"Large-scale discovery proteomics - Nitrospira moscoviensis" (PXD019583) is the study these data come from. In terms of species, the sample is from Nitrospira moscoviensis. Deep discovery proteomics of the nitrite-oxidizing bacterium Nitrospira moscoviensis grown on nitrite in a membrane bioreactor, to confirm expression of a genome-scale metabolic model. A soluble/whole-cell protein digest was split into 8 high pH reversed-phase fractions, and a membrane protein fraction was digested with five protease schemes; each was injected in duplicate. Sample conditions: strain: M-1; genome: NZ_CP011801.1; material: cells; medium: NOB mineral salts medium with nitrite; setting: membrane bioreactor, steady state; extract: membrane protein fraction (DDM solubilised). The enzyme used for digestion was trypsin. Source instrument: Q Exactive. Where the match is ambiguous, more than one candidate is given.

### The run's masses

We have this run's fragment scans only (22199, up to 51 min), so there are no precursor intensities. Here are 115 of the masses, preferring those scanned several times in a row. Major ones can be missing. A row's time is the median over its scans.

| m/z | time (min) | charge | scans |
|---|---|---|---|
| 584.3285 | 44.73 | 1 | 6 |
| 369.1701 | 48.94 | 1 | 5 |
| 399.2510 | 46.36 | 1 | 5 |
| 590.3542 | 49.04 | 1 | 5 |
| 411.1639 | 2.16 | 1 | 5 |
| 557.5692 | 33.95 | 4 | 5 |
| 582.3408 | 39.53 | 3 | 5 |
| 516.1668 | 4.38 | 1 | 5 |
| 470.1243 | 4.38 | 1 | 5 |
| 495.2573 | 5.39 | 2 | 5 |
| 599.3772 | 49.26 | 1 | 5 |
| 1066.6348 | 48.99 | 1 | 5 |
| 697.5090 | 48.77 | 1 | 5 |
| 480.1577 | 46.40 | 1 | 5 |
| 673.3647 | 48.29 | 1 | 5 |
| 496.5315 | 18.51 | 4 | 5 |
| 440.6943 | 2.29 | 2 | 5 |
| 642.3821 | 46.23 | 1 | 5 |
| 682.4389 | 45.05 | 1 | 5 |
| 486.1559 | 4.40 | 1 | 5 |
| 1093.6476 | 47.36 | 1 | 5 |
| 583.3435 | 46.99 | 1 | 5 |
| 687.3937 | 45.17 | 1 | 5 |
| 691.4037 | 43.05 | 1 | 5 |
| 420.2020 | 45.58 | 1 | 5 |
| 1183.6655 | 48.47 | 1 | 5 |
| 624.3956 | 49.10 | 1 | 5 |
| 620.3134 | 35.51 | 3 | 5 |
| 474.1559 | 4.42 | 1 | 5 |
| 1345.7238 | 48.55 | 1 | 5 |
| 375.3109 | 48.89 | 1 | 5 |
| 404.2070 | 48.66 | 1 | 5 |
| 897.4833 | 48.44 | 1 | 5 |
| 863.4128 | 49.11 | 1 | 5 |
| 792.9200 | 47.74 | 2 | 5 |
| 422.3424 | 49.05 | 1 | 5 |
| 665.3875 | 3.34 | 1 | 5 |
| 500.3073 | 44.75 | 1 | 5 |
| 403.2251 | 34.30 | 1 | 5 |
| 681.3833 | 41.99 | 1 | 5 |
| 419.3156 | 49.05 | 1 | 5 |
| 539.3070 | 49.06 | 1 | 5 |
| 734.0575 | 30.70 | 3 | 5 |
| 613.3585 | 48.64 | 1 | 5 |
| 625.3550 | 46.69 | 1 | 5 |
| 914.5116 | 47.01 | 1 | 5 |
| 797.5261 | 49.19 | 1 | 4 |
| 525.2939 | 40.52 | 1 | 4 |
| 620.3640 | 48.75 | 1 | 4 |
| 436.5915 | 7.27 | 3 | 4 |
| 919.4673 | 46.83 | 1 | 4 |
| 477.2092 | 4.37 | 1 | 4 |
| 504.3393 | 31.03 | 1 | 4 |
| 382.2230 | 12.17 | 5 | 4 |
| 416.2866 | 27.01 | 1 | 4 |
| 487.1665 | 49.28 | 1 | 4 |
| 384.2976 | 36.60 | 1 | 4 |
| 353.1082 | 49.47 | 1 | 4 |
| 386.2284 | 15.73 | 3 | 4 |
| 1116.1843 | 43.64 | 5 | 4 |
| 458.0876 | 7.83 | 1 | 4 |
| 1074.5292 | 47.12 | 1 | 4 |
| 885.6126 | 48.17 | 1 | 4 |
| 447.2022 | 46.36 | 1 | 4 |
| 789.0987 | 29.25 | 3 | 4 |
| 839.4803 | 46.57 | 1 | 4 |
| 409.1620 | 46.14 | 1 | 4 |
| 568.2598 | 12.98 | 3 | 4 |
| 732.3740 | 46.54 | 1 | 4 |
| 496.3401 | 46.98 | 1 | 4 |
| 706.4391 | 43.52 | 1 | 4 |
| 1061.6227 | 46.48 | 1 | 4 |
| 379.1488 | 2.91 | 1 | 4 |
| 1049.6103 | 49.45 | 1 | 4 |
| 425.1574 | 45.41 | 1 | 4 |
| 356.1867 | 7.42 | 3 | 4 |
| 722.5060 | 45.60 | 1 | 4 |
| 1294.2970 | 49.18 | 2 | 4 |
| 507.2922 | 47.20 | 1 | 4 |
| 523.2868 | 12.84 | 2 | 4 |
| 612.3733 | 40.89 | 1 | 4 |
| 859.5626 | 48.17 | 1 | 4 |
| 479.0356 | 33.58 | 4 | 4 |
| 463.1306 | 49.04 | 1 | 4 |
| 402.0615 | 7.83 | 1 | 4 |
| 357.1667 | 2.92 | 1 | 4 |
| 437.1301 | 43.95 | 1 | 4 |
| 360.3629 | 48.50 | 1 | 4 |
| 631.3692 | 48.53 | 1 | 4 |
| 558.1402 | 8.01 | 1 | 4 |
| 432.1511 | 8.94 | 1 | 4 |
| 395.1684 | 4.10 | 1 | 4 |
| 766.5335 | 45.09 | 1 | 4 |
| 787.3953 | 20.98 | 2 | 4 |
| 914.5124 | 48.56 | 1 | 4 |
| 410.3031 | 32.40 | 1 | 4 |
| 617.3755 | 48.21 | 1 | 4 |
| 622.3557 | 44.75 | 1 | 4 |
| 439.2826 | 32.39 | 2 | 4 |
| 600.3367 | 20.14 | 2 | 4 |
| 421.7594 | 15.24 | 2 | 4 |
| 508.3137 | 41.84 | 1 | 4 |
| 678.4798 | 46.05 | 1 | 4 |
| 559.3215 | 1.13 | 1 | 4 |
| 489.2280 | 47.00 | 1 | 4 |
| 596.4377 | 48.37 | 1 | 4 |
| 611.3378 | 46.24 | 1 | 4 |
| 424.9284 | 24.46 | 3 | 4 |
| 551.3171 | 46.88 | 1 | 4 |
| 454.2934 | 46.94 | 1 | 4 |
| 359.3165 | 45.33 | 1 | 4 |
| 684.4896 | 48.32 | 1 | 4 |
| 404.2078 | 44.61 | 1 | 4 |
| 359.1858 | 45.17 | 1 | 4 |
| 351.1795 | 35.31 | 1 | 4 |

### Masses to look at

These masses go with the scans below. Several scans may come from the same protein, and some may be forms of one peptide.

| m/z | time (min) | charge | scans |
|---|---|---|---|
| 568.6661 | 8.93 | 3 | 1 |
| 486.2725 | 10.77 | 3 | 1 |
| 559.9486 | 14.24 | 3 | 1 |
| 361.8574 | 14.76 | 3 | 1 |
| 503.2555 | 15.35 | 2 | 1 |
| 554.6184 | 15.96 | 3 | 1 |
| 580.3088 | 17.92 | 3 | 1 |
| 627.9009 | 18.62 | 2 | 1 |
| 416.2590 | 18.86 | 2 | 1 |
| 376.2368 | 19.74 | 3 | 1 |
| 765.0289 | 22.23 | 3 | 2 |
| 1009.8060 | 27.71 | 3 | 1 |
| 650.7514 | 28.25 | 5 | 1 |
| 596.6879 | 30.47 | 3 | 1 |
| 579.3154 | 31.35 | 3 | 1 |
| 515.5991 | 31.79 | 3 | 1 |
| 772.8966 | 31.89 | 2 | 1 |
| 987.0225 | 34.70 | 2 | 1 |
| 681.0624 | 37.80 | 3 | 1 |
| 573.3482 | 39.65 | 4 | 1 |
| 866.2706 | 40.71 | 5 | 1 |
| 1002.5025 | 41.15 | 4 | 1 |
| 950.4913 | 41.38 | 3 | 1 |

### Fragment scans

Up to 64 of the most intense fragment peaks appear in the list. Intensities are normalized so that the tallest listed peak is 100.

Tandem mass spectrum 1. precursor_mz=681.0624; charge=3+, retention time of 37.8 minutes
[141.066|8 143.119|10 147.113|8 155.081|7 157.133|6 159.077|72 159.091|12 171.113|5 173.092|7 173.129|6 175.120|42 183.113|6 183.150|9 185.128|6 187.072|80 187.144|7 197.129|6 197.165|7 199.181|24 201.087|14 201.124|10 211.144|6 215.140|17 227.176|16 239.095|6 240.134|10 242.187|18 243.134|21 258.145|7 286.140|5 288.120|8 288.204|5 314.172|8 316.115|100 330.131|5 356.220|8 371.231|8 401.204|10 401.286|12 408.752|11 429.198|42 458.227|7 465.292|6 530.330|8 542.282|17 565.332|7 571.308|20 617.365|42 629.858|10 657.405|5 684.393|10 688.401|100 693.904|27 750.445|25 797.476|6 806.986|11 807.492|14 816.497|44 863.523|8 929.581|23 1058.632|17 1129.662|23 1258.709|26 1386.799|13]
Putative peptide: DAELIIKEAELKASELIR
Posterior probability: 0.90
Source protein: Putative Cell division protein DivIVA (NITMOv2_0633, A0A0K2G888)
Marked peaks:
175.12  y1
288.20  y2
401.29  y3
530.33  y4
617.37  y5
688.40  y6
816.50  y7
408.75  y7^2
929.58  y8
465.29  y8^2
1058.63  y9
1129.66  y10
565.33  y10^2
1258.71  y11
629.86  y11^2
1386.80  y12
693.90  y12^2
750.45  y13^2
806.99  y14^2
863.52  y15^2
187.07  b2
316.12  b3
429.20  b4
542.28  b5
159.08  a2
288.12  a3
401.20  a4
173.09  internal-AE-CO
199.18  internal-LI-CO
201.09  internal-AE
215.14  internal-EL-CO
227.18  internal-LI
240.13  internal-KE-H2O
242.19  internal-IK
243.13  internal-EL
258.15  internal-KE
314.17  internal-AEL
330.13  internal-EAE
356.22  internal-ELI
371.23  internal-IKE
458.23  internal-KEAE
807.49  y14^2+i

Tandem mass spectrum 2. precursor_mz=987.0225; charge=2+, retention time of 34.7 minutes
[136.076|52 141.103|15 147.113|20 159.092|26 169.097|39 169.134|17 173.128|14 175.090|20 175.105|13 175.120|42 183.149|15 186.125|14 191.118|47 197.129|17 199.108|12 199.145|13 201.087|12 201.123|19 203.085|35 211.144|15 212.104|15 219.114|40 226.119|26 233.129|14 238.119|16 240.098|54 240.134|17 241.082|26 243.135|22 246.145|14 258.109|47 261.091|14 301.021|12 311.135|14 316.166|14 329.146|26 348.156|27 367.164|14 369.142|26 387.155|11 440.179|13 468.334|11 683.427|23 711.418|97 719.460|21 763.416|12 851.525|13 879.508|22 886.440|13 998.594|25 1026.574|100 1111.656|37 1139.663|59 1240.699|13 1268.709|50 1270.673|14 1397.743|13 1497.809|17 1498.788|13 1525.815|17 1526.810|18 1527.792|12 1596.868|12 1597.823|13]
Putative peptide: VVLRDGAPAFIEQEAMAGV
Posterior probability: 0.90
Source protein: Negative regulator of genetic competence ClpC/MecB (clpC, A0A0K2GD33)
Marked peaks:
175.11  y2
246.15  y3
199.15  b2
468.33  b4
711.42  b7
879.51  b9
1026.57  b10
1139.66  b11
1268.71  b12
1525.82  b14
763.42  b14^2
1596.87  b15
683.43  a7
1497.81  a14
226.12  internal-GAP
240.13  internal-APA
311.14  internal-QEA-H2O
316.17  internal-PAF
329.15  internal-QEA
369.14  internal-EQE-H2O
387.16  internal-EQE
1526.81  b14+i

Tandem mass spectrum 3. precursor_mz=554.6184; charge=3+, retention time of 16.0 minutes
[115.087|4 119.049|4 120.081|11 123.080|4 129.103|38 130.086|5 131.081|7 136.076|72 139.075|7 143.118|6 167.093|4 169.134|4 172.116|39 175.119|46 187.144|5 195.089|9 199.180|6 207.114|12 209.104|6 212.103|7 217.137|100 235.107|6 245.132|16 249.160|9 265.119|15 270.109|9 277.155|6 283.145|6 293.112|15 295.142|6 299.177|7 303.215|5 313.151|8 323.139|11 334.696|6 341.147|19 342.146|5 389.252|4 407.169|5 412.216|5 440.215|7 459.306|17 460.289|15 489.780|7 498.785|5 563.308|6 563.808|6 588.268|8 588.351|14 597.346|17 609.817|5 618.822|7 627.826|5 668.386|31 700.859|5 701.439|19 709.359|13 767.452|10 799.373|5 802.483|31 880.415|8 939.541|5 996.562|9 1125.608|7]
Putative peptide: MLYEEGHTLEGVKR
Posterior probability: 0.99
Source protein: Transcriptional regulator, MerR family (NITMOv2_4462, A0A0K2GIS1)
Marked peaks:
175.12  y1
303.22  y2
459.31  y4
588.35  y5
701.44  y6
802.48  y7
939.54  y8
996.56  y9
498.79  y9^2
1125.61  y10
563.31  y10^2
627.83  y11^2
709.36  y12^2
245.13  b2
489.78  y9-H2O^2
618.82  y11-H2O^2
217.14  a2
167.09  internal-GH-CO
195.09  internal-GH
249.16  internal-LY-CO
265.12  internal-YE-CO
277.16  internal-LY
293.11  internal-YE
136.08  immonium Y
563.81  y10^2+i

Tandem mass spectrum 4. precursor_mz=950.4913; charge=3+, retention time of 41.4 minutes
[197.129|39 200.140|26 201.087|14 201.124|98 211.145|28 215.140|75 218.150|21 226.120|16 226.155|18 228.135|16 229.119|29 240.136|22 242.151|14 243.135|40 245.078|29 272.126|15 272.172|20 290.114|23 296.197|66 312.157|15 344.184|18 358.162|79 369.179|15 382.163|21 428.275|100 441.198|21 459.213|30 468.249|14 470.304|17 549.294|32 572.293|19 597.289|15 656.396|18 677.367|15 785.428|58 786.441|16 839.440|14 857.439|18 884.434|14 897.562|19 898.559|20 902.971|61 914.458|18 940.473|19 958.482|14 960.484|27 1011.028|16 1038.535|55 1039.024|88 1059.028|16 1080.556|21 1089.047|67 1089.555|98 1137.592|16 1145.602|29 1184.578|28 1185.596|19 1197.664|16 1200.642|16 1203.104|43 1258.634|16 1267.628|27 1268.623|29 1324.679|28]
Putative peptide: VTLEDLTGVDEIFTILMGDEVEPRR picked at isotope +2
Posterior probability: 0.90
Source protein: DNA gyrase subunit B (gyrB, A0A0K2G792)
Marked peaks:
428.28  y3
656.40  y5
785.43  y6
902.97  y15^2
960.48  y16^2
1038.54  y18^2
1089.05  y19^2
1145.60  y20^2
1203.10  y21^2
1267.63  y22^2
201.12  b2
1184.58  y10-NH3
1080.56  y19-NH3^2
1258.63  y22-H2O^2
296.20  b3-H2O
272.13  internal-GVD
344.18  internal-TLE
358.16  internal-LED
459.21  internal-TLED
1089.56  y19^2+i

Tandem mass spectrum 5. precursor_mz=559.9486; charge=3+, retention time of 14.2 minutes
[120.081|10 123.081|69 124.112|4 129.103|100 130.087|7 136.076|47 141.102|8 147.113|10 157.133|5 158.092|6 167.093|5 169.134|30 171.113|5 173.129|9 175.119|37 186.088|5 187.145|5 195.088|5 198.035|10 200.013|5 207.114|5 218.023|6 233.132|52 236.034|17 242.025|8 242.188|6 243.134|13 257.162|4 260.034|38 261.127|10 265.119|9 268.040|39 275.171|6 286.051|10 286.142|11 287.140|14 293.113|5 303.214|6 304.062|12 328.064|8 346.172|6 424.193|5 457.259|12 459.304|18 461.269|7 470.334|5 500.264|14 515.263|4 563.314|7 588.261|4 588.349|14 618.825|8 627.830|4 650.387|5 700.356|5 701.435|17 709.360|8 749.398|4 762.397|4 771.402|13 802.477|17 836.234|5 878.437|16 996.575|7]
Relative to scan 3, this peptide measures about 15.99 Da heavier. Shared peaks include that scan's y4, y5, y6, y7, y9, y10^2, y11^2 and y12^2. Shifted by that mass: scan 3's b2 to 261.13.
Putative peptide: M[+15.9949]LYEEGHTLEGVKR
Posterior probability: 0.99
Source protein: Transcriptional regulator, MerR family (NITMOv2_4462, A0A0K2GIS1)
Marked peaks:
175.12  y1
303.21  y2
459.30  y4
588.35  y5
701.44  y6
802.48  y7
996.58  y9
563.31  y10^2
627.83  y11^2
709.36  y12^2
261.13  b2
424.19  b3
158.09  y1-NH3
461.27  y8-H2O^2
618.83  y11-H2O^2
700.36  y12-H2O^2
233.13  a2
286.14  internal-EGV
136.08  immonium Y

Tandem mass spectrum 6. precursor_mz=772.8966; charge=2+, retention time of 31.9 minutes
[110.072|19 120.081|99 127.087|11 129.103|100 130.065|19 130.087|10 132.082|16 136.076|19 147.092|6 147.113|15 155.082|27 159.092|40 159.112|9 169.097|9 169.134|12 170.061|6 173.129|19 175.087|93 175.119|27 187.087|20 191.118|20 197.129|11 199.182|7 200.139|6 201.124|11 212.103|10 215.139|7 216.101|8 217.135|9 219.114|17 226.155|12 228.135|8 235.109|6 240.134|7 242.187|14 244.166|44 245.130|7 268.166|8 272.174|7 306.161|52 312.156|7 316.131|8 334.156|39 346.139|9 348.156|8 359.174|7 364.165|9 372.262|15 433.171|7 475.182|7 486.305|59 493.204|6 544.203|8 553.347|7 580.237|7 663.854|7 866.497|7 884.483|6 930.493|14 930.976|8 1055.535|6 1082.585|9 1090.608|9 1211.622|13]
Putative peptide: FWESEFSFLKPK
Posterior probability: 0.98
Source protein: Transcriptional regulator, MerR family (NITMOv2_4462, A0A0K2GIS1)
Marked peaks:
147.11  y1
244.17  y2
372.26  y3
1082.59  y9
1211.62  y10
334.16  b2
129.10  y1-H2O
130.09  y1-NH3
226.16  y2-H2O
306.16  a2
120.08  immonium F
159.09  immonium W

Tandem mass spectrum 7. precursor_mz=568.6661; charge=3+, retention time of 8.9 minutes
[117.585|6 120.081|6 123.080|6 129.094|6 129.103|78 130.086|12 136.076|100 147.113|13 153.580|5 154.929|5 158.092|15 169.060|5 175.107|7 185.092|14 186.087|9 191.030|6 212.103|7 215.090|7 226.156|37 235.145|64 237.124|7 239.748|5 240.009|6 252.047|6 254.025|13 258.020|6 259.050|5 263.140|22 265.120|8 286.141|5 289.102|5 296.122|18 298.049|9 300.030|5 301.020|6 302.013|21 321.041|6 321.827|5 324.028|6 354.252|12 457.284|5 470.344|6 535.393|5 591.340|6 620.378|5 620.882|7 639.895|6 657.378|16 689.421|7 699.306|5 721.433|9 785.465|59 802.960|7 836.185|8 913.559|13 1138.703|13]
Putative peptide: VYTTTPKKPNSALRK
Posterior probability: 0.99
Source protein: Small ribosomal subunit protein uS12 (rpsL, A0A0K2G9T8)
Marked peaks:
147.11  y1
785.47  y7
913.56  y8
457.28  y8^2
1138.70  y10
620.38  y11^2
721.43  y13^2
802.96  y14^2
263.14  b2
129.10  y1-H2O
130.09  y1-NH3
235.15  a2
212.10  internal-PN
226.16  internal-PK
237.12  internal-YT-CO
265.12  internal-YT
354.25  internal-PKK
136.08  immonium Y
620.88  y11^2+i

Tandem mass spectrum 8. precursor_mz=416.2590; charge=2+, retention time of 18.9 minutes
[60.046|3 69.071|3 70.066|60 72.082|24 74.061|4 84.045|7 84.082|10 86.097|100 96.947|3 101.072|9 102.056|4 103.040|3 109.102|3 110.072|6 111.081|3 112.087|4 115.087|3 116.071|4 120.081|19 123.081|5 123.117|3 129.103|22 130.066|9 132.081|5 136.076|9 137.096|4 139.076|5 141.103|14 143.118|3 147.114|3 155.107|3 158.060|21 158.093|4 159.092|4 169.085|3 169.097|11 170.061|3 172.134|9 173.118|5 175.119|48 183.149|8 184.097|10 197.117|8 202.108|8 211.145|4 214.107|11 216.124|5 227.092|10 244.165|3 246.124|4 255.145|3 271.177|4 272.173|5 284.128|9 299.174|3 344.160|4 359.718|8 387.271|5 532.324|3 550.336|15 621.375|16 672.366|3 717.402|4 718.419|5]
Putative peptide: LPAYVLR
Posterior probability: 0.99
Source protein: Transcriptional regulator, MerR family (NITMOv2_4462, A0A0K2GIS1)
Marked peaks:
175.12  y1
387.27  y3
550.34  y4
621.38  y5
718.42  y6
359.72  y6^2
211.15  b2
158.09  y1-NH3
271.18  y2-NH3
532.32  y4-H2O
183.15  a2
141.10  internal-PA-CO
169.10  internal-PA
70.07  immonium P
72.08  immonium V
86.10  immonium L/I
112.09  immonium R-NH3
136.08  immonium Y

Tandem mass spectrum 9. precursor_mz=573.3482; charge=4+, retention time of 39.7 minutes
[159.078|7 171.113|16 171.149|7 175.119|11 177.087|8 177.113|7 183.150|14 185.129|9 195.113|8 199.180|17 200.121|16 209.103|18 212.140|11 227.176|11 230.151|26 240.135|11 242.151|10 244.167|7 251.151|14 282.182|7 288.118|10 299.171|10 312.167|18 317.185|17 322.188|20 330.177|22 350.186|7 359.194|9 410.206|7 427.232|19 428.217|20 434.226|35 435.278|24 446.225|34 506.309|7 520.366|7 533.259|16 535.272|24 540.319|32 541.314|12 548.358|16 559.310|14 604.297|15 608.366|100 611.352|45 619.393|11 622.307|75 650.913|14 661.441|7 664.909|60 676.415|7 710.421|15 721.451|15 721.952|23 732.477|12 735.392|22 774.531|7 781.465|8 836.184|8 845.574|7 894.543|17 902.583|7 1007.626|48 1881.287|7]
Putative peptide: KGGSPIAVAIIHALLLLSTKESA picked at isotope +1
Posterior probability: 0.99
Source protein: Cobalt-precorrin-8X methylmutase (cbiC, A0A0K2GAX8)
Marked peaks:
177.09  y2
434.23  y4
535.27  y5
622.31  y6
735.39  y7
330.18  b4
427.23  b5
540.32  b6
611.35  b7
710.42  b8
781.47  b9
894.54  b10
1007.63  b11
608.37  b13^2
664.91  b14^2
721.45  b15^2
619.39  b19^3
159.08  y2-H2O
288.12  y3-H2O
209.10  y4-NH3^2
604.30  y6-H2O
359.19  y7-H2O^2
312.17  b4-H2O
410.21  b5-NH3
171.11  internal-AV
185.13  internal-IA
199.18  internal-II-CO
212.14  internal-TK-H2O
227.18  internal-II
230.15  internal-TK
242.15  internal-AVA
251.15  internal-IH
282.18  internal-PIA
299.17  internal-STK-H2O
317.19  internal-STK
322.19  internal-IHA
446.23  internal-STKE
721.95  b15^2+i

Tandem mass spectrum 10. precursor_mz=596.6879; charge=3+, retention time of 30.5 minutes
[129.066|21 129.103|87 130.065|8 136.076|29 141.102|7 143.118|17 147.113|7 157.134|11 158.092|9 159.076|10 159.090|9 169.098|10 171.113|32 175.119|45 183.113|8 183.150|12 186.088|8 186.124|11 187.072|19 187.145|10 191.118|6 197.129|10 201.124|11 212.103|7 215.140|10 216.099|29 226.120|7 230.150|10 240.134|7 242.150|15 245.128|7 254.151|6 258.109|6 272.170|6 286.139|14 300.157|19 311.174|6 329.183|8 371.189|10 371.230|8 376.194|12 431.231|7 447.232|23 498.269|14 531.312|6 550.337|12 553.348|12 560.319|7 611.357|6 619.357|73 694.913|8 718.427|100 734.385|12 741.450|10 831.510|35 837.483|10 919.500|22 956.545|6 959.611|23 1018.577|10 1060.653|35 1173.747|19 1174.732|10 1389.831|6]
Putative peptide: IGEVSQLTKLPAYVLR picked at isotope +1
Posterior probability: 0.99
Source protein: Transcriptional regulator, MerR family (NITMOv2_4462, A0A0K2GIS1)
Marked peaks:
175.12  y1
550.34  y4
718.43  y6
831.51  y7
959.61  y8
1060.65  y9
1173.75  y10
694.91  y12^2
837.48  y15^2
171.11  b2
300.16  b3
956.55  b9
619.36  b12^2
158.09  y1-NH3
143.12  a2
141.10  internal-PA-CO
159.08  internal-GE-CO
169.10  internal-PA
187.07  internal-GE
187.15  internal-LT-CO
197.13  internal-LT-H2O
215.14  internal-LT
216.10  internal-SQ
230.15  internal-TK
242.15  internal-QL
286.14  internal-GEV
311.17  internal-SQL-H2O
329.18  internal-SQL
431.23  internal-PAYV
136.08  immonium Y

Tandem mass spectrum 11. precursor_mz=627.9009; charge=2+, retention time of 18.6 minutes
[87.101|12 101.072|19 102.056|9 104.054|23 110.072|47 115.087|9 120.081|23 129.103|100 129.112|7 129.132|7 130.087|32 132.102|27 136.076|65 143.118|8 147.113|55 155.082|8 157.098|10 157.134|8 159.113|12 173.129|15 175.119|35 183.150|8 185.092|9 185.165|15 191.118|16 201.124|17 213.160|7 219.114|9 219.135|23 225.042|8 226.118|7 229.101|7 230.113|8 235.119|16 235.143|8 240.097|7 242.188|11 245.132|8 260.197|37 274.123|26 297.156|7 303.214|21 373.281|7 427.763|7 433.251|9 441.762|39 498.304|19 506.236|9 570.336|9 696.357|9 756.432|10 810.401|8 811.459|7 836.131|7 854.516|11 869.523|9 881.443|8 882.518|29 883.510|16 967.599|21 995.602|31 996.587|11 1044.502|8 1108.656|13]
Putative peptide: KLRGDLQAILK
Posterior probability: 0.99
Source protein: Transcriptional regulator, MerR family (NITMOv2_4462, A0A0K2GIS1)
Marked peaks:
147.11  y1
260.20  y2
373.28  y3
242.19  b2
570.34  b5
882.52  b8
441.76  b8^2
995.60  b9
498.30  b9^2
129.10  y1-H2O
130.09  y1-NH3
996.59  y9-NH3
433.25  b8-NH3^2
101.07  immonium Q

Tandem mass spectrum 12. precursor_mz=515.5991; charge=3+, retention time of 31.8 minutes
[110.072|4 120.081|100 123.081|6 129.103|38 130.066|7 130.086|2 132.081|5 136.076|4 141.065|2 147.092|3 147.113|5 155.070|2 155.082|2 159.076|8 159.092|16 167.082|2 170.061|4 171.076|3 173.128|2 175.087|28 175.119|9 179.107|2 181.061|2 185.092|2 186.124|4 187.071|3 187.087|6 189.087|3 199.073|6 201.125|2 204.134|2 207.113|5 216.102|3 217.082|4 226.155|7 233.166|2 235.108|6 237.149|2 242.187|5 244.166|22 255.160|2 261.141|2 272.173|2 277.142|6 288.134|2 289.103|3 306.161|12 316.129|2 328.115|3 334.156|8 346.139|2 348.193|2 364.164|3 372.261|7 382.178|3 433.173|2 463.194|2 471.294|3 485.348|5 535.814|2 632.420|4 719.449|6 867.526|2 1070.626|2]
Same neutral mass as scan 6, at another charge and at about the same time. The peaks in common include that scan's b2, y1, y2 and y3.
Putative peptide: FWESEFSFLKPK
Posterior probability: 0.98
Source protein: Transcriptional regulator, MerR family (NITMOv2_4462, A0A0K2GIS1)
Marked peaks:
147.11  y1
244.17  y2
372.26  y3
485.35  y4
632.42  y5
719.45  y6
334.16  b2
463.19  b3
129.10  y1-H2O
130.09  y1-NH3
226.16  y2-H2O
306.16  a2
189.09  internal-ES-CO
199.07  internal-ES-H2O
207.11  internal-FS-CO
217.08  internal-ES
235.11  internal-FS
242.19  internal-LK
288.13  internal-WE-CO
316.13  internal-WE
348.19  internal-SFL
364.16  internal-FSF-H2O
382.18  internal-FSF
120.08  immonium F
159.09  immonium W

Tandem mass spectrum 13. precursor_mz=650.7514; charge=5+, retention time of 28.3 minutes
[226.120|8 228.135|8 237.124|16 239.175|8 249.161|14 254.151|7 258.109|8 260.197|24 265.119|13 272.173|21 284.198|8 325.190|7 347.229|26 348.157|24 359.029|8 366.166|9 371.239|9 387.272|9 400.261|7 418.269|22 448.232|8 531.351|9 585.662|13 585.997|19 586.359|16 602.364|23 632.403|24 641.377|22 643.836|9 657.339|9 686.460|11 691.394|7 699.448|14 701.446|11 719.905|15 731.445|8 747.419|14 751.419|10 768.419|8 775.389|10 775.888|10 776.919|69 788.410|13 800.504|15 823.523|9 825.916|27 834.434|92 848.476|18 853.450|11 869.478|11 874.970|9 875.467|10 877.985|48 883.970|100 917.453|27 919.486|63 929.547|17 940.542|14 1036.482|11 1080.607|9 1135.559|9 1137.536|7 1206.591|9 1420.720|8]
Putative peptide: VRLTNGM[+15.9949]EVTTYIPGVGHNLQEHSIVLVR picked at isotope +1
Posterior probability: 0.90
Source protein: Small ribosomal subunit protein uS12 (rpsL, A0A0K2G9T8)
Marked peaks:
387.27  y3
686.46  y6
823.52  y7
1080.61  y9
751.42  y13^2
877.99  y16^2
585.66  y16^3
641.38  b6
788.41  b7
917.45  b8
869.48  y16-NH3^2
853.45  b8-CH4SO
586.00  y16^3+i

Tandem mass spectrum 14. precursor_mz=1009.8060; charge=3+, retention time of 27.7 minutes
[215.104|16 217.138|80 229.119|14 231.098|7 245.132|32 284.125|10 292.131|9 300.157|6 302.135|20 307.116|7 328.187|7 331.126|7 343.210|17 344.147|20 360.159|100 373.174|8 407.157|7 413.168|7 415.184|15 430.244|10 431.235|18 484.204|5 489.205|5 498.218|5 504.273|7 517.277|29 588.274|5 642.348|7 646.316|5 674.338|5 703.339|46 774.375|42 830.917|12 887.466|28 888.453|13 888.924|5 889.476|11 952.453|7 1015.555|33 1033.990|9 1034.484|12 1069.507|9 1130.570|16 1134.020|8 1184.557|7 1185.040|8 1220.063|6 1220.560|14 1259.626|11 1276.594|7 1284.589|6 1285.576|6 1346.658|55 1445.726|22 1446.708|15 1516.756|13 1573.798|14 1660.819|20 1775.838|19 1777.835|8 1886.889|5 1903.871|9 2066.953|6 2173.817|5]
Putative peptide: MLDVEATEAYQDSGAVSEDKLAGESSPAR picked at isotope +1
Posterior probability: 0.99
Source protein: Putative Cell division protein DivIVA (NITMOv2_0633, A0A0K2G888)
Marked peaks:
343.21  y3
430.24  y4
517.28  y5
646.32  y6
703.34  y7
774.38  y8
887.47  y9
1015.56  y10
1130.57  y11
1259.63  y12
1346.66  y13
1445.73  y14
1516.76  y15
1573.80  y16
1660.82  y17
830.92  y17^2
1775.84  y18
952.45  y19^2
2066.95  y20
1033.99  y20^2
1069.51  y21^2
1134.02  y22^2
1184.56  y23^2
1220.06  y24^2
1284.59  y25^2
245.13  b2
360.16  b3
588.27  b5
1886.89  y19-NH3
217.14  a2
215.10  internal-DV
229.12  internal-LD
231.10  internal-TE
284.13  internal-EAT-H2O
292.13  internal-YQ
300.16  internal-VEA
302.14  internal-EAT
328.19  internal-LDV
331.13  internal-QDS
344.15  internal-DVE
373.17  internal-EDK
407.16  internal-YQD
415.18  internal-DVEA
1034.48  y20^2+i
1220.56  y24^2+i

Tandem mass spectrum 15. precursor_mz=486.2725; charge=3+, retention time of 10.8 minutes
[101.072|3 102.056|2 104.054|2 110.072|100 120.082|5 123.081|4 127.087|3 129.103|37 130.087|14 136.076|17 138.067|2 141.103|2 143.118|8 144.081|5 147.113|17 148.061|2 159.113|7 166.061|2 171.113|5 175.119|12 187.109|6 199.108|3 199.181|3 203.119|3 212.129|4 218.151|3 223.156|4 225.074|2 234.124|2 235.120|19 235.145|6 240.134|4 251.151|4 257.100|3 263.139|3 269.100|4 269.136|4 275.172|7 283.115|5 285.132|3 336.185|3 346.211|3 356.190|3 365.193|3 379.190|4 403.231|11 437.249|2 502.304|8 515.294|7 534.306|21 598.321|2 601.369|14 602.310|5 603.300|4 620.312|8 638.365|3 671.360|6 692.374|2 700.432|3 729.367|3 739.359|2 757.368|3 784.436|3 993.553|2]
Putative peptide: HPTLGNHVVVGAGAK
Posterior probability: 0.99
Source protein: Serine acetyltransferase (cysE, A0A0K2GG70)
Marked peaks:
147.11  y1
218.15  y2
275.17  y3
346.21  y4
403.23  y5
502.30  y6
601.37  y7
700.43  y8
235.12  b2
620.31  b6
757.37  b7
379.19  b7^2
129.10  y1-H2O
130.09  y1-NH3
602.31  b6-H2O
603.30  b6-NH3
739.36  b7-H2O
143.12  internal-LG-CO
171.11  internal-LG
199.11  internal-PT
110.07  immonium H

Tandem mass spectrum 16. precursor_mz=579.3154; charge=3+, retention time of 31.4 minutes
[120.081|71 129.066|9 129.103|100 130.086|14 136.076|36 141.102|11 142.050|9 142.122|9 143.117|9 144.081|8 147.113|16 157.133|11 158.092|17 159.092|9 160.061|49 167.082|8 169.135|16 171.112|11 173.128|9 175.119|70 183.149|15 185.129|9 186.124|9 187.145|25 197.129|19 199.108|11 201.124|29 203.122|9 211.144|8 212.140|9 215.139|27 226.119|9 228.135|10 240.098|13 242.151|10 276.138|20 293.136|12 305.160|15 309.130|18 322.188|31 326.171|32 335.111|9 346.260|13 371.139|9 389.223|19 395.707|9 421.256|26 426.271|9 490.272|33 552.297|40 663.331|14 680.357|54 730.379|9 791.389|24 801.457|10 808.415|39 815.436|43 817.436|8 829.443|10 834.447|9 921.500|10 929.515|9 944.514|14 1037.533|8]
Putative peptide: M[+15.9949]KITPLDIQQMVFR
Posterior probability: 0.99
Source protein: Putative Cell division protein DivIVA (NITMOv2_0633, A0A0K2G888)
Marked peaks:
175.12  y1
322.19  y2
421.26  y3
552.30  y4
680.36  y5
808.42  y6
921.50  y7
276.14  b2
389.22  b3
490.27  b4
815.44  b7
158.09  y1-NH3
305.16  y2-NH3
663.33  y5-NH3
791.39  y6-NH3
212.14  b2-CH4SO
426.27  b4-CH4SO
171.11  internal-TP-CO
183.15  internal-PL-CO
187.15  internal-IT-CO
197.13  internal-IT-H2O
199.11  internal-TP
211.14  internal-PL
215.14  internal-IT
242.15  internal-IQ
326.17  internal-PLD
120.08  immonium F

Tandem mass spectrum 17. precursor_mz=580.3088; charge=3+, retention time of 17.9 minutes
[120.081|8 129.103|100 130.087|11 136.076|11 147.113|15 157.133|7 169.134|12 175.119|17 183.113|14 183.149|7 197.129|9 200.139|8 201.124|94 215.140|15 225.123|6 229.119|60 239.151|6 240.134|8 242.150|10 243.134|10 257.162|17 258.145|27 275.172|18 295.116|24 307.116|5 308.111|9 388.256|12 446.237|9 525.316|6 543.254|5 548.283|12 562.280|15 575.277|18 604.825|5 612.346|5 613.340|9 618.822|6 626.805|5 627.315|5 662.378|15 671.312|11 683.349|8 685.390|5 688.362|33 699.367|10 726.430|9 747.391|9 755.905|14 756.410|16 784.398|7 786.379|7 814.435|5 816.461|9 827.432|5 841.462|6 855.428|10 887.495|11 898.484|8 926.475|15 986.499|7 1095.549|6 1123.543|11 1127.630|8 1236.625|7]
Putative peptide: VELGDTQRDLSHLQK
Posterior probability: 0.99
Source protein: Putative Cell division protein DivIVA (NITMOv2_0633, A0A0K2G888)
Marked peaks:
147.11  y1
275.17  y2
388.26  y3
525.32  y4
612.35  y5
613.34  y10^2
699.37  y12^2
755.91  y13^2
229.12  b2
129.10  y1-H2O
130.09  y1-NH3
257.16  y2-H2O
258.15  y2-NH3
604.83  y10-NH3^2
747.39  y13-NH3^2
201.12  a2
756.41  y13^2+i

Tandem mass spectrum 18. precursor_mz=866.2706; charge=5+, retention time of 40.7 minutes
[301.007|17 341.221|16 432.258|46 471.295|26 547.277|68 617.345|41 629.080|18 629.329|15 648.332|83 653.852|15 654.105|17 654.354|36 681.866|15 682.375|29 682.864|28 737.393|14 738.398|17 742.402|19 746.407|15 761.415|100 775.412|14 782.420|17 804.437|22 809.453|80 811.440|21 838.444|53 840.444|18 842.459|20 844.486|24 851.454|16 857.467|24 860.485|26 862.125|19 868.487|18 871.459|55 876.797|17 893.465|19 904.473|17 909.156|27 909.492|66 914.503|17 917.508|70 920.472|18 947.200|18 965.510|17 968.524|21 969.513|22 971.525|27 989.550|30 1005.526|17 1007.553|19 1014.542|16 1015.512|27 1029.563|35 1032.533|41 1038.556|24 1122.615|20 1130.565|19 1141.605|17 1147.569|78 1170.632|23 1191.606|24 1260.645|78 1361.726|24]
Putative peptide: RRPYSVVLFDEIEKAHPDVFNVLLQVLDDGVLTDSLGR picked at isotope +2
Posterior probability: 0.80
Close rivals: RRPYSVVLFDEIEKAHPDVFN[+0.9840]VLLQVLDDGVLTDSLGR picked at isotope +1 (prob. 0.10)
Source protein: Negative regulator of genetic competence ClpC/MecB (clpC, A0A0K2GD33)
Marked peaks (top candidate):
432.26  y4
547.28  y5
648.33  y6
761.42  y7
860.49  y8
917.51  y9
1032.53  y10
1147.57  y11
1260.65  y12
857.47  y16^2
617.35  b10^2
681.87  b11^2
738.40  b12^2
838.44  b21^3
871.46  b22^3
909.16  b23^3
1015.51  y10-NH3
742.40  b6-NH3
1191.61  b20-NH3^2
341.22  internal-LQV
909.49  b23^3+i

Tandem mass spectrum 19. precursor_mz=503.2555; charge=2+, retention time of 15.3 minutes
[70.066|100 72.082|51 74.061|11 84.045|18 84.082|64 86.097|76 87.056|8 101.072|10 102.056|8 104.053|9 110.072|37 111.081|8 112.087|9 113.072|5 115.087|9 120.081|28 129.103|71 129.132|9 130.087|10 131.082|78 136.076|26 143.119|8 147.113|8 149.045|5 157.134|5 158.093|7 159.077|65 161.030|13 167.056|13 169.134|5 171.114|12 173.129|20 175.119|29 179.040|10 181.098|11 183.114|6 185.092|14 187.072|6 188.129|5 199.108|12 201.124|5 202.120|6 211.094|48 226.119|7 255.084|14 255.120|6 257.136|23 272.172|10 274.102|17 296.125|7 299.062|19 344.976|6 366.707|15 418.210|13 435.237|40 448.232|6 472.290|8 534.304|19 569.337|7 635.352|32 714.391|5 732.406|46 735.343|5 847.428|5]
Putative peptide: SADPTVPRY
Posterior probability: 0.99
Source protein: Lipoprotein (NITMOv2_1127, A0A0K2G9C8)
Marked peaks:
435.24  y3
534.30  y4
635.35  y5
732.41  y6
366.71  y6^2
847.43  y7
159.08  b2
274.10  b3
418.21  y3-NH3
714.39  y6-H2O
131.08  a2
171.11  internal-PT-CO
173.13  internal-TV-CO
181.10  internal-PT-H2O
183.11  internal-TV-H2O
187.07  internal-AD
199.11  internal-PT
201.12  internal-TV
70.07  immonium P
72.08  immonium V
74.06  immonium T
112.09  immonium R-NH3
136.08  immonium Y

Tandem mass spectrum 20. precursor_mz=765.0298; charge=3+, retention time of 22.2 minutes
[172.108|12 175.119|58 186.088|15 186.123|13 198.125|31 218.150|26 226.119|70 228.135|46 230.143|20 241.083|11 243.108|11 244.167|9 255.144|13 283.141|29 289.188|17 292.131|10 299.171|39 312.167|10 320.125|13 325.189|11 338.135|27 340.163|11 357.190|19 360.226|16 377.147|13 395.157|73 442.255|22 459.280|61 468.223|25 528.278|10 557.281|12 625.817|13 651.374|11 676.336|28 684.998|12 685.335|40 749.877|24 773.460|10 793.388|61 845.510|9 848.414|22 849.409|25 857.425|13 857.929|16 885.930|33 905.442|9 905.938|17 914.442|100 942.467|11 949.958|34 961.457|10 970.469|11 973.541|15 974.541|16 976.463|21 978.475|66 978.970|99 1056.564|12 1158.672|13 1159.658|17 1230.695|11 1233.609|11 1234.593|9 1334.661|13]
Putative peptide: no reliable match

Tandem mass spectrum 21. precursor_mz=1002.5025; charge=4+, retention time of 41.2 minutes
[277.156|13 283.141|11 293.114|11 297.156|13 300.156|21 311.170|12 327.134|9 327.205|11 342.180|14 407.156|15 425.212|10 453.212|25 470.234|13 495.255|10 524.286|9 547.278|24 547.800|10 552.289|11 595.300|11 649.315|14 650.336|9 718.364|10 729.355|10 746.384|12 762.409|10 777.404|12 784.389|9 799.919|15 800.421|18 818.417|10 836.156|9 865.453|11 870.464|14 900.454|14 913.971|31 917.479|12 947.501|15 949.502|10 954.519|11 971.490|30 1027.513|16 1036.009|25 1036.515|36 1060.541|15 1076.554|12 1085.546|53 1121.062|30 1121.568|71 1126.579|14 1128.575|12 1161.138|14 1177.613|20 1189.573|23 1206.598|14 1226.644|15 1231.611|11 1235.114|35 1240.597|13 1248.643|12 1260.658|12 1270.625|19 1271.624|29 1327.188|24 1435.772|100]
Putative peptide: YLKDEPSLNEYLADLAVEDVEVYLEGAQSYVTGRR picked at isotope +2
Posterior probability: 0.90
Source protein: DNA gyrase subunit B (gyrB, A0A0K2G792)
Marked peaks:
799.92  y14^2
913.97  y16^2
971.49  y17^2
1036.01  y18^2
1085.55  y19^2
1121.06  y20^2
1177.61  y21^2
1235.11  y22^2
1270.63  y23^2
1327.19  y24^2
277.16  b2
649.32  b5
746.38  b6
1060.54  b9
1189.57  b10
595.30  b10^2
949.50  y8-NH3
1076.55  y10-H2O
1206.60  y11-NH3
1027.51  y18-NH3^2
729.36  b6-NH3
300.16  internal-LAD
407.16  internal-NEY
800.42  y14^2+i
1036.52  y18^2+i
1121.57  y20^2+i

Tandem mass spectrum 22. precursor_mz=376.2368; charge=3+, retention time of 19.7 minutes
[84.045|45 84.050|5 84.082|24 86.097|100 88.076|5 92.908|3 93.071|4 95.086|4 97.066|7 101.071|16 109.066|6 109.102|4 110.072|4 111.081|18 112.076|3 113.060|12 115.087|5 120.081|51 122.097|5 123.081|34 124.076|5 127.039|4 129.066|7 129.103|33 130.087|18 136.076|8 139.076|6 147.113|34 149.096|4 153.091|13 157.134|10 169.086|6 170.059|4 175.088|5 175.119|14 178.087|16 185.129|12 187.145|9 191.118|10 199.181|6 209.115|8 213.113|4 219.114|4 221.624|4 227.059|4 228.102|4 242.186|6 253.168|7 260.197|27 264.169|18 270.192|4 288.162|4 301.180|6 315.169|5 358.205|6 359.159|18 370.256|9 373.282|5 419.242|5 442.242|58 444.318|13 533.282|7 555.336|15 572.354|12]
Against scan 11, the neutral mass is about 128.10 Da lighter. Recurring here: that scan's y1, y2 and y3. Shifted by that mass: scan 11's b5 to 442.24 (b4 here).
Putative peptide: LRGDLQAILK
Posterior probability: 0.99
Source protein: Transcriptional regulator, MerR family (NITMOv2_4462, A0A0K2GIS1)
Marked peaks:
147.11  y1
260.20  y2
373.28  y3
187.15  y3^2
444.32  y4
270.19  b2
442.24  b4
221.62  b4^2
129.10  y1-H2O
130.09  y1-NH3
242.19  y2-H2O
253.17  b2-NH3
213.11  b4-NH3^2
84.05  immonium Q-NH3
84.08  immonium K-NH3
86.10  immonium L/I
101.07  immonium Q

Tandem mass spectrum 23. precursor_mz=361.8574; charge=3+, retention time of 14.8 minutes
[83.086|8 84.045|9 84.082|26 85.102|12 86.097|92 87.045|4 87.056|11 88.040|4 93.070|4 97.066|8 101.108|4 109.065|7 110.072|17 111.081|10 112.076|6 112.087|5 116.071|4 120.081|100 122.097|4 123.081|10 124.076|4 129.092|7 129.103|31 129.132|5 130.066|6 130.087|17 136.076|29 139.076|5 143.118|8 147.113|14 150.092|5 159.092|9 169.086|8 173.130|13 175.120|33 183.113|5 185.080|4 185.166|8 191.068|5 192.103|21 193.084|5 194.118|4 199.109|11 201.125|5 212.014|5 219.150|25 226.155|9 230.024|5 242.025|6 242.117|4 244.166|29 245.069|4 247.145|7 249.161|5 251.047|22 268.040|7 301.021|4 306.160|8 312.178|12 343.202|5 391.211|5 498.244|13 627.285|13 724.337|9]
Putative peptide: FVIPEGEHR
Posterior probability: 0.99
Source protein: Phosphoenolpyruvate mutase (pepM, A0A0K2G853)
Marked peaks:
175.12  y1
312.18  y2
498.24  y4
627.29  y5
724.34  y6
242.12  y6^3
247.15  b2
219.15  a2
84.05  immonium E-H2O
86.10  immonium L/I
110.07  immonium H
112.09  immonium R-NH3
120.08  immonium F

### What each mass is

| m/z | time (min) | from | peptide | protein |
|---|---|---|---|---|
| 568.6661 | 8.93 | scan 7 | VYTTTPKKPNSALRK | rpsL |
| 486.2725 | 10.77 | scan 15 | HPTLGNHVVVGAGAK | cysE |
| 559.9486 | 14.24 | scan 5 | M[+15.9949]LYEEGHTLEGVKR | Transcriptional regulator, MerR family (A0A0K2GIS1) |
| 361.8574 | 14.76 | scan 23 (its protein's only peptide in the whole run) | FVIPEGEHR | pepM (rests on one peptide) |
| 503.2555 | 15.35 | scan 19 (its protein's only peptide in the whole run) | SADPTVPRY | Lipoprotein (A0A0K2G9C8) (rests on one peptide) |
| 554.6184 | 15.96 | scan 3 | MLYEEGHTLEGVKR | Transcriptional regulator, MerR family (A0A0K2GIS1) |
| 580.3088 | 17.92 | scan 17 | VELGDTQRDLSHLQK | Putative Cell division protein DivIVA (A0A0K2G888) |
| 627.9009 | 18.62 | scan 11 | KLRGDLQAILK | Transcriptional regulator, MerR family (A0A0K2GIS1) |
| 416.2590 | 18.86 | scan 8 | LPAYVLR | Transcriptional regulator, MerR family (A0A0K2GIS1) |
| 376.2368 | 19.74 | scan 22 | LRGDLQAILK | Transcriptional regulator, MerR family (A0A0K2GIS1) |
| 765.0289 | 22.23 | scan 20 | unknown | - |
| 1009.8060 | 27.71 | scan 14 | MLDVEATEAYQDSGAVSEDKLAGESSPAR picked at isotope +1 | Putative Cell division protein DivIVA (A0A0K2G888) |
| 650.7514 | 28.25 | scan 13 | VRLTNGM[+15.9949]EVTTYIPGVGHNLQEHSIVLVR picked at isotope +1 | rpsL |
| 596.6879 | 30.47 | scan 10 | IGEVSQLTKLPAYVLR picked at isotope +1 | Transcriptional regulator, MerR family (A0A0K2GIS1) |
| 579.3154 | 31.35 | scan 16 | M[+15.9949]KITPLDIQQMVFR | Putative Cell division protein DivIVA (A0A0K2G888) |
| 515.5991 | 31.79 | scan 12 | FWESEFSFLKPK | Transcriptional regulator, MerR family (A0A0K2GIS1) |
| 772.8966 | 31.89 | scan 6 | FWESEFSFLKPK | Transcriptional regulator, MerR family (A0A0K2GIS1) |
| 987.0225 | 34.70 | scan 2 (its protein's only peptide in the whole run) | VVLRDGAPAFIEQEAMAGV | clpC (rests on one peptide) |
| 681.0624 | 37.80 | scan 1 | DAELIIKEAELKASELIR | Putative Cell division protein DivIVA (A0A0K2G888) |
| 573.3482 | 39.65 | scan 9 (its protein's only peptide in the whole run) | KGGSPIAVAIIHALLLLSTKESA picked at isotope +1 | cbiC (rests on one peptide) |
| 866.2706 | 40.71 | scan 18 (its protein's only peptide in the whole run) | RRPYSVVLFDEIEKAHPDVFNVLLQVLDDGVLTDSLGR picked at isotope +2 (uncertain) | clpC (rests on one peptide) |
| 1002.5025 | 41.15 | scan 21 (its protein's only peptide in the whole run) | YLKDEPSLNEYLADLAVEDVEVYLEGAQSYVTGRR picked at isotope +2 | gyrB (rests on one peptide) |
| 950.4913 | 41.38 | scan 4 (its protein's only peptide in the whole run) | VTLEDLTGVDEIFTILMGDEVEPRR picked at isotope +2 | gyrB (rests on one peptide) |

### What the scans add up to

- Scans 1, 14, 16 and 17: 4 peptides of Putative Cell division protein DivIVA (NITMOv2_0633, A0A0K2G888). These scans cover residues 5-18, 92-109, 113-127 and 146-174 of its 174 residues.
- Scans 2 and 18: 2 peptides of Negative regulator of genetic competence ClpC/MecB (clpC, A0A0K2GD33). These scans cover residues 605-642 and 790-808 of its 808 residues.
- Scans 3, 5, 6, 8, 10, 11, 12 and 22: 6 peptides of Transcriptional regulator, MerR family (NITMOv2_4462, A0A0K2GIS1). These scans cover residues 15-42, 65-78 and 98-108 of its 115 residues.
- Scans 4 and 21: 2 peptides of DNA gyrase subunit B (gyrB, A0A0K2G792). These scans cover residues 563-597 and 783-807 of its 822 residues.
- Scans 7 and 13: 2 peptides of Small ribosomal subunit protein uS12 (rpsL, A0A0K2G9T8). These scans cover residues 37-51 and 55-83 of its 123 residues.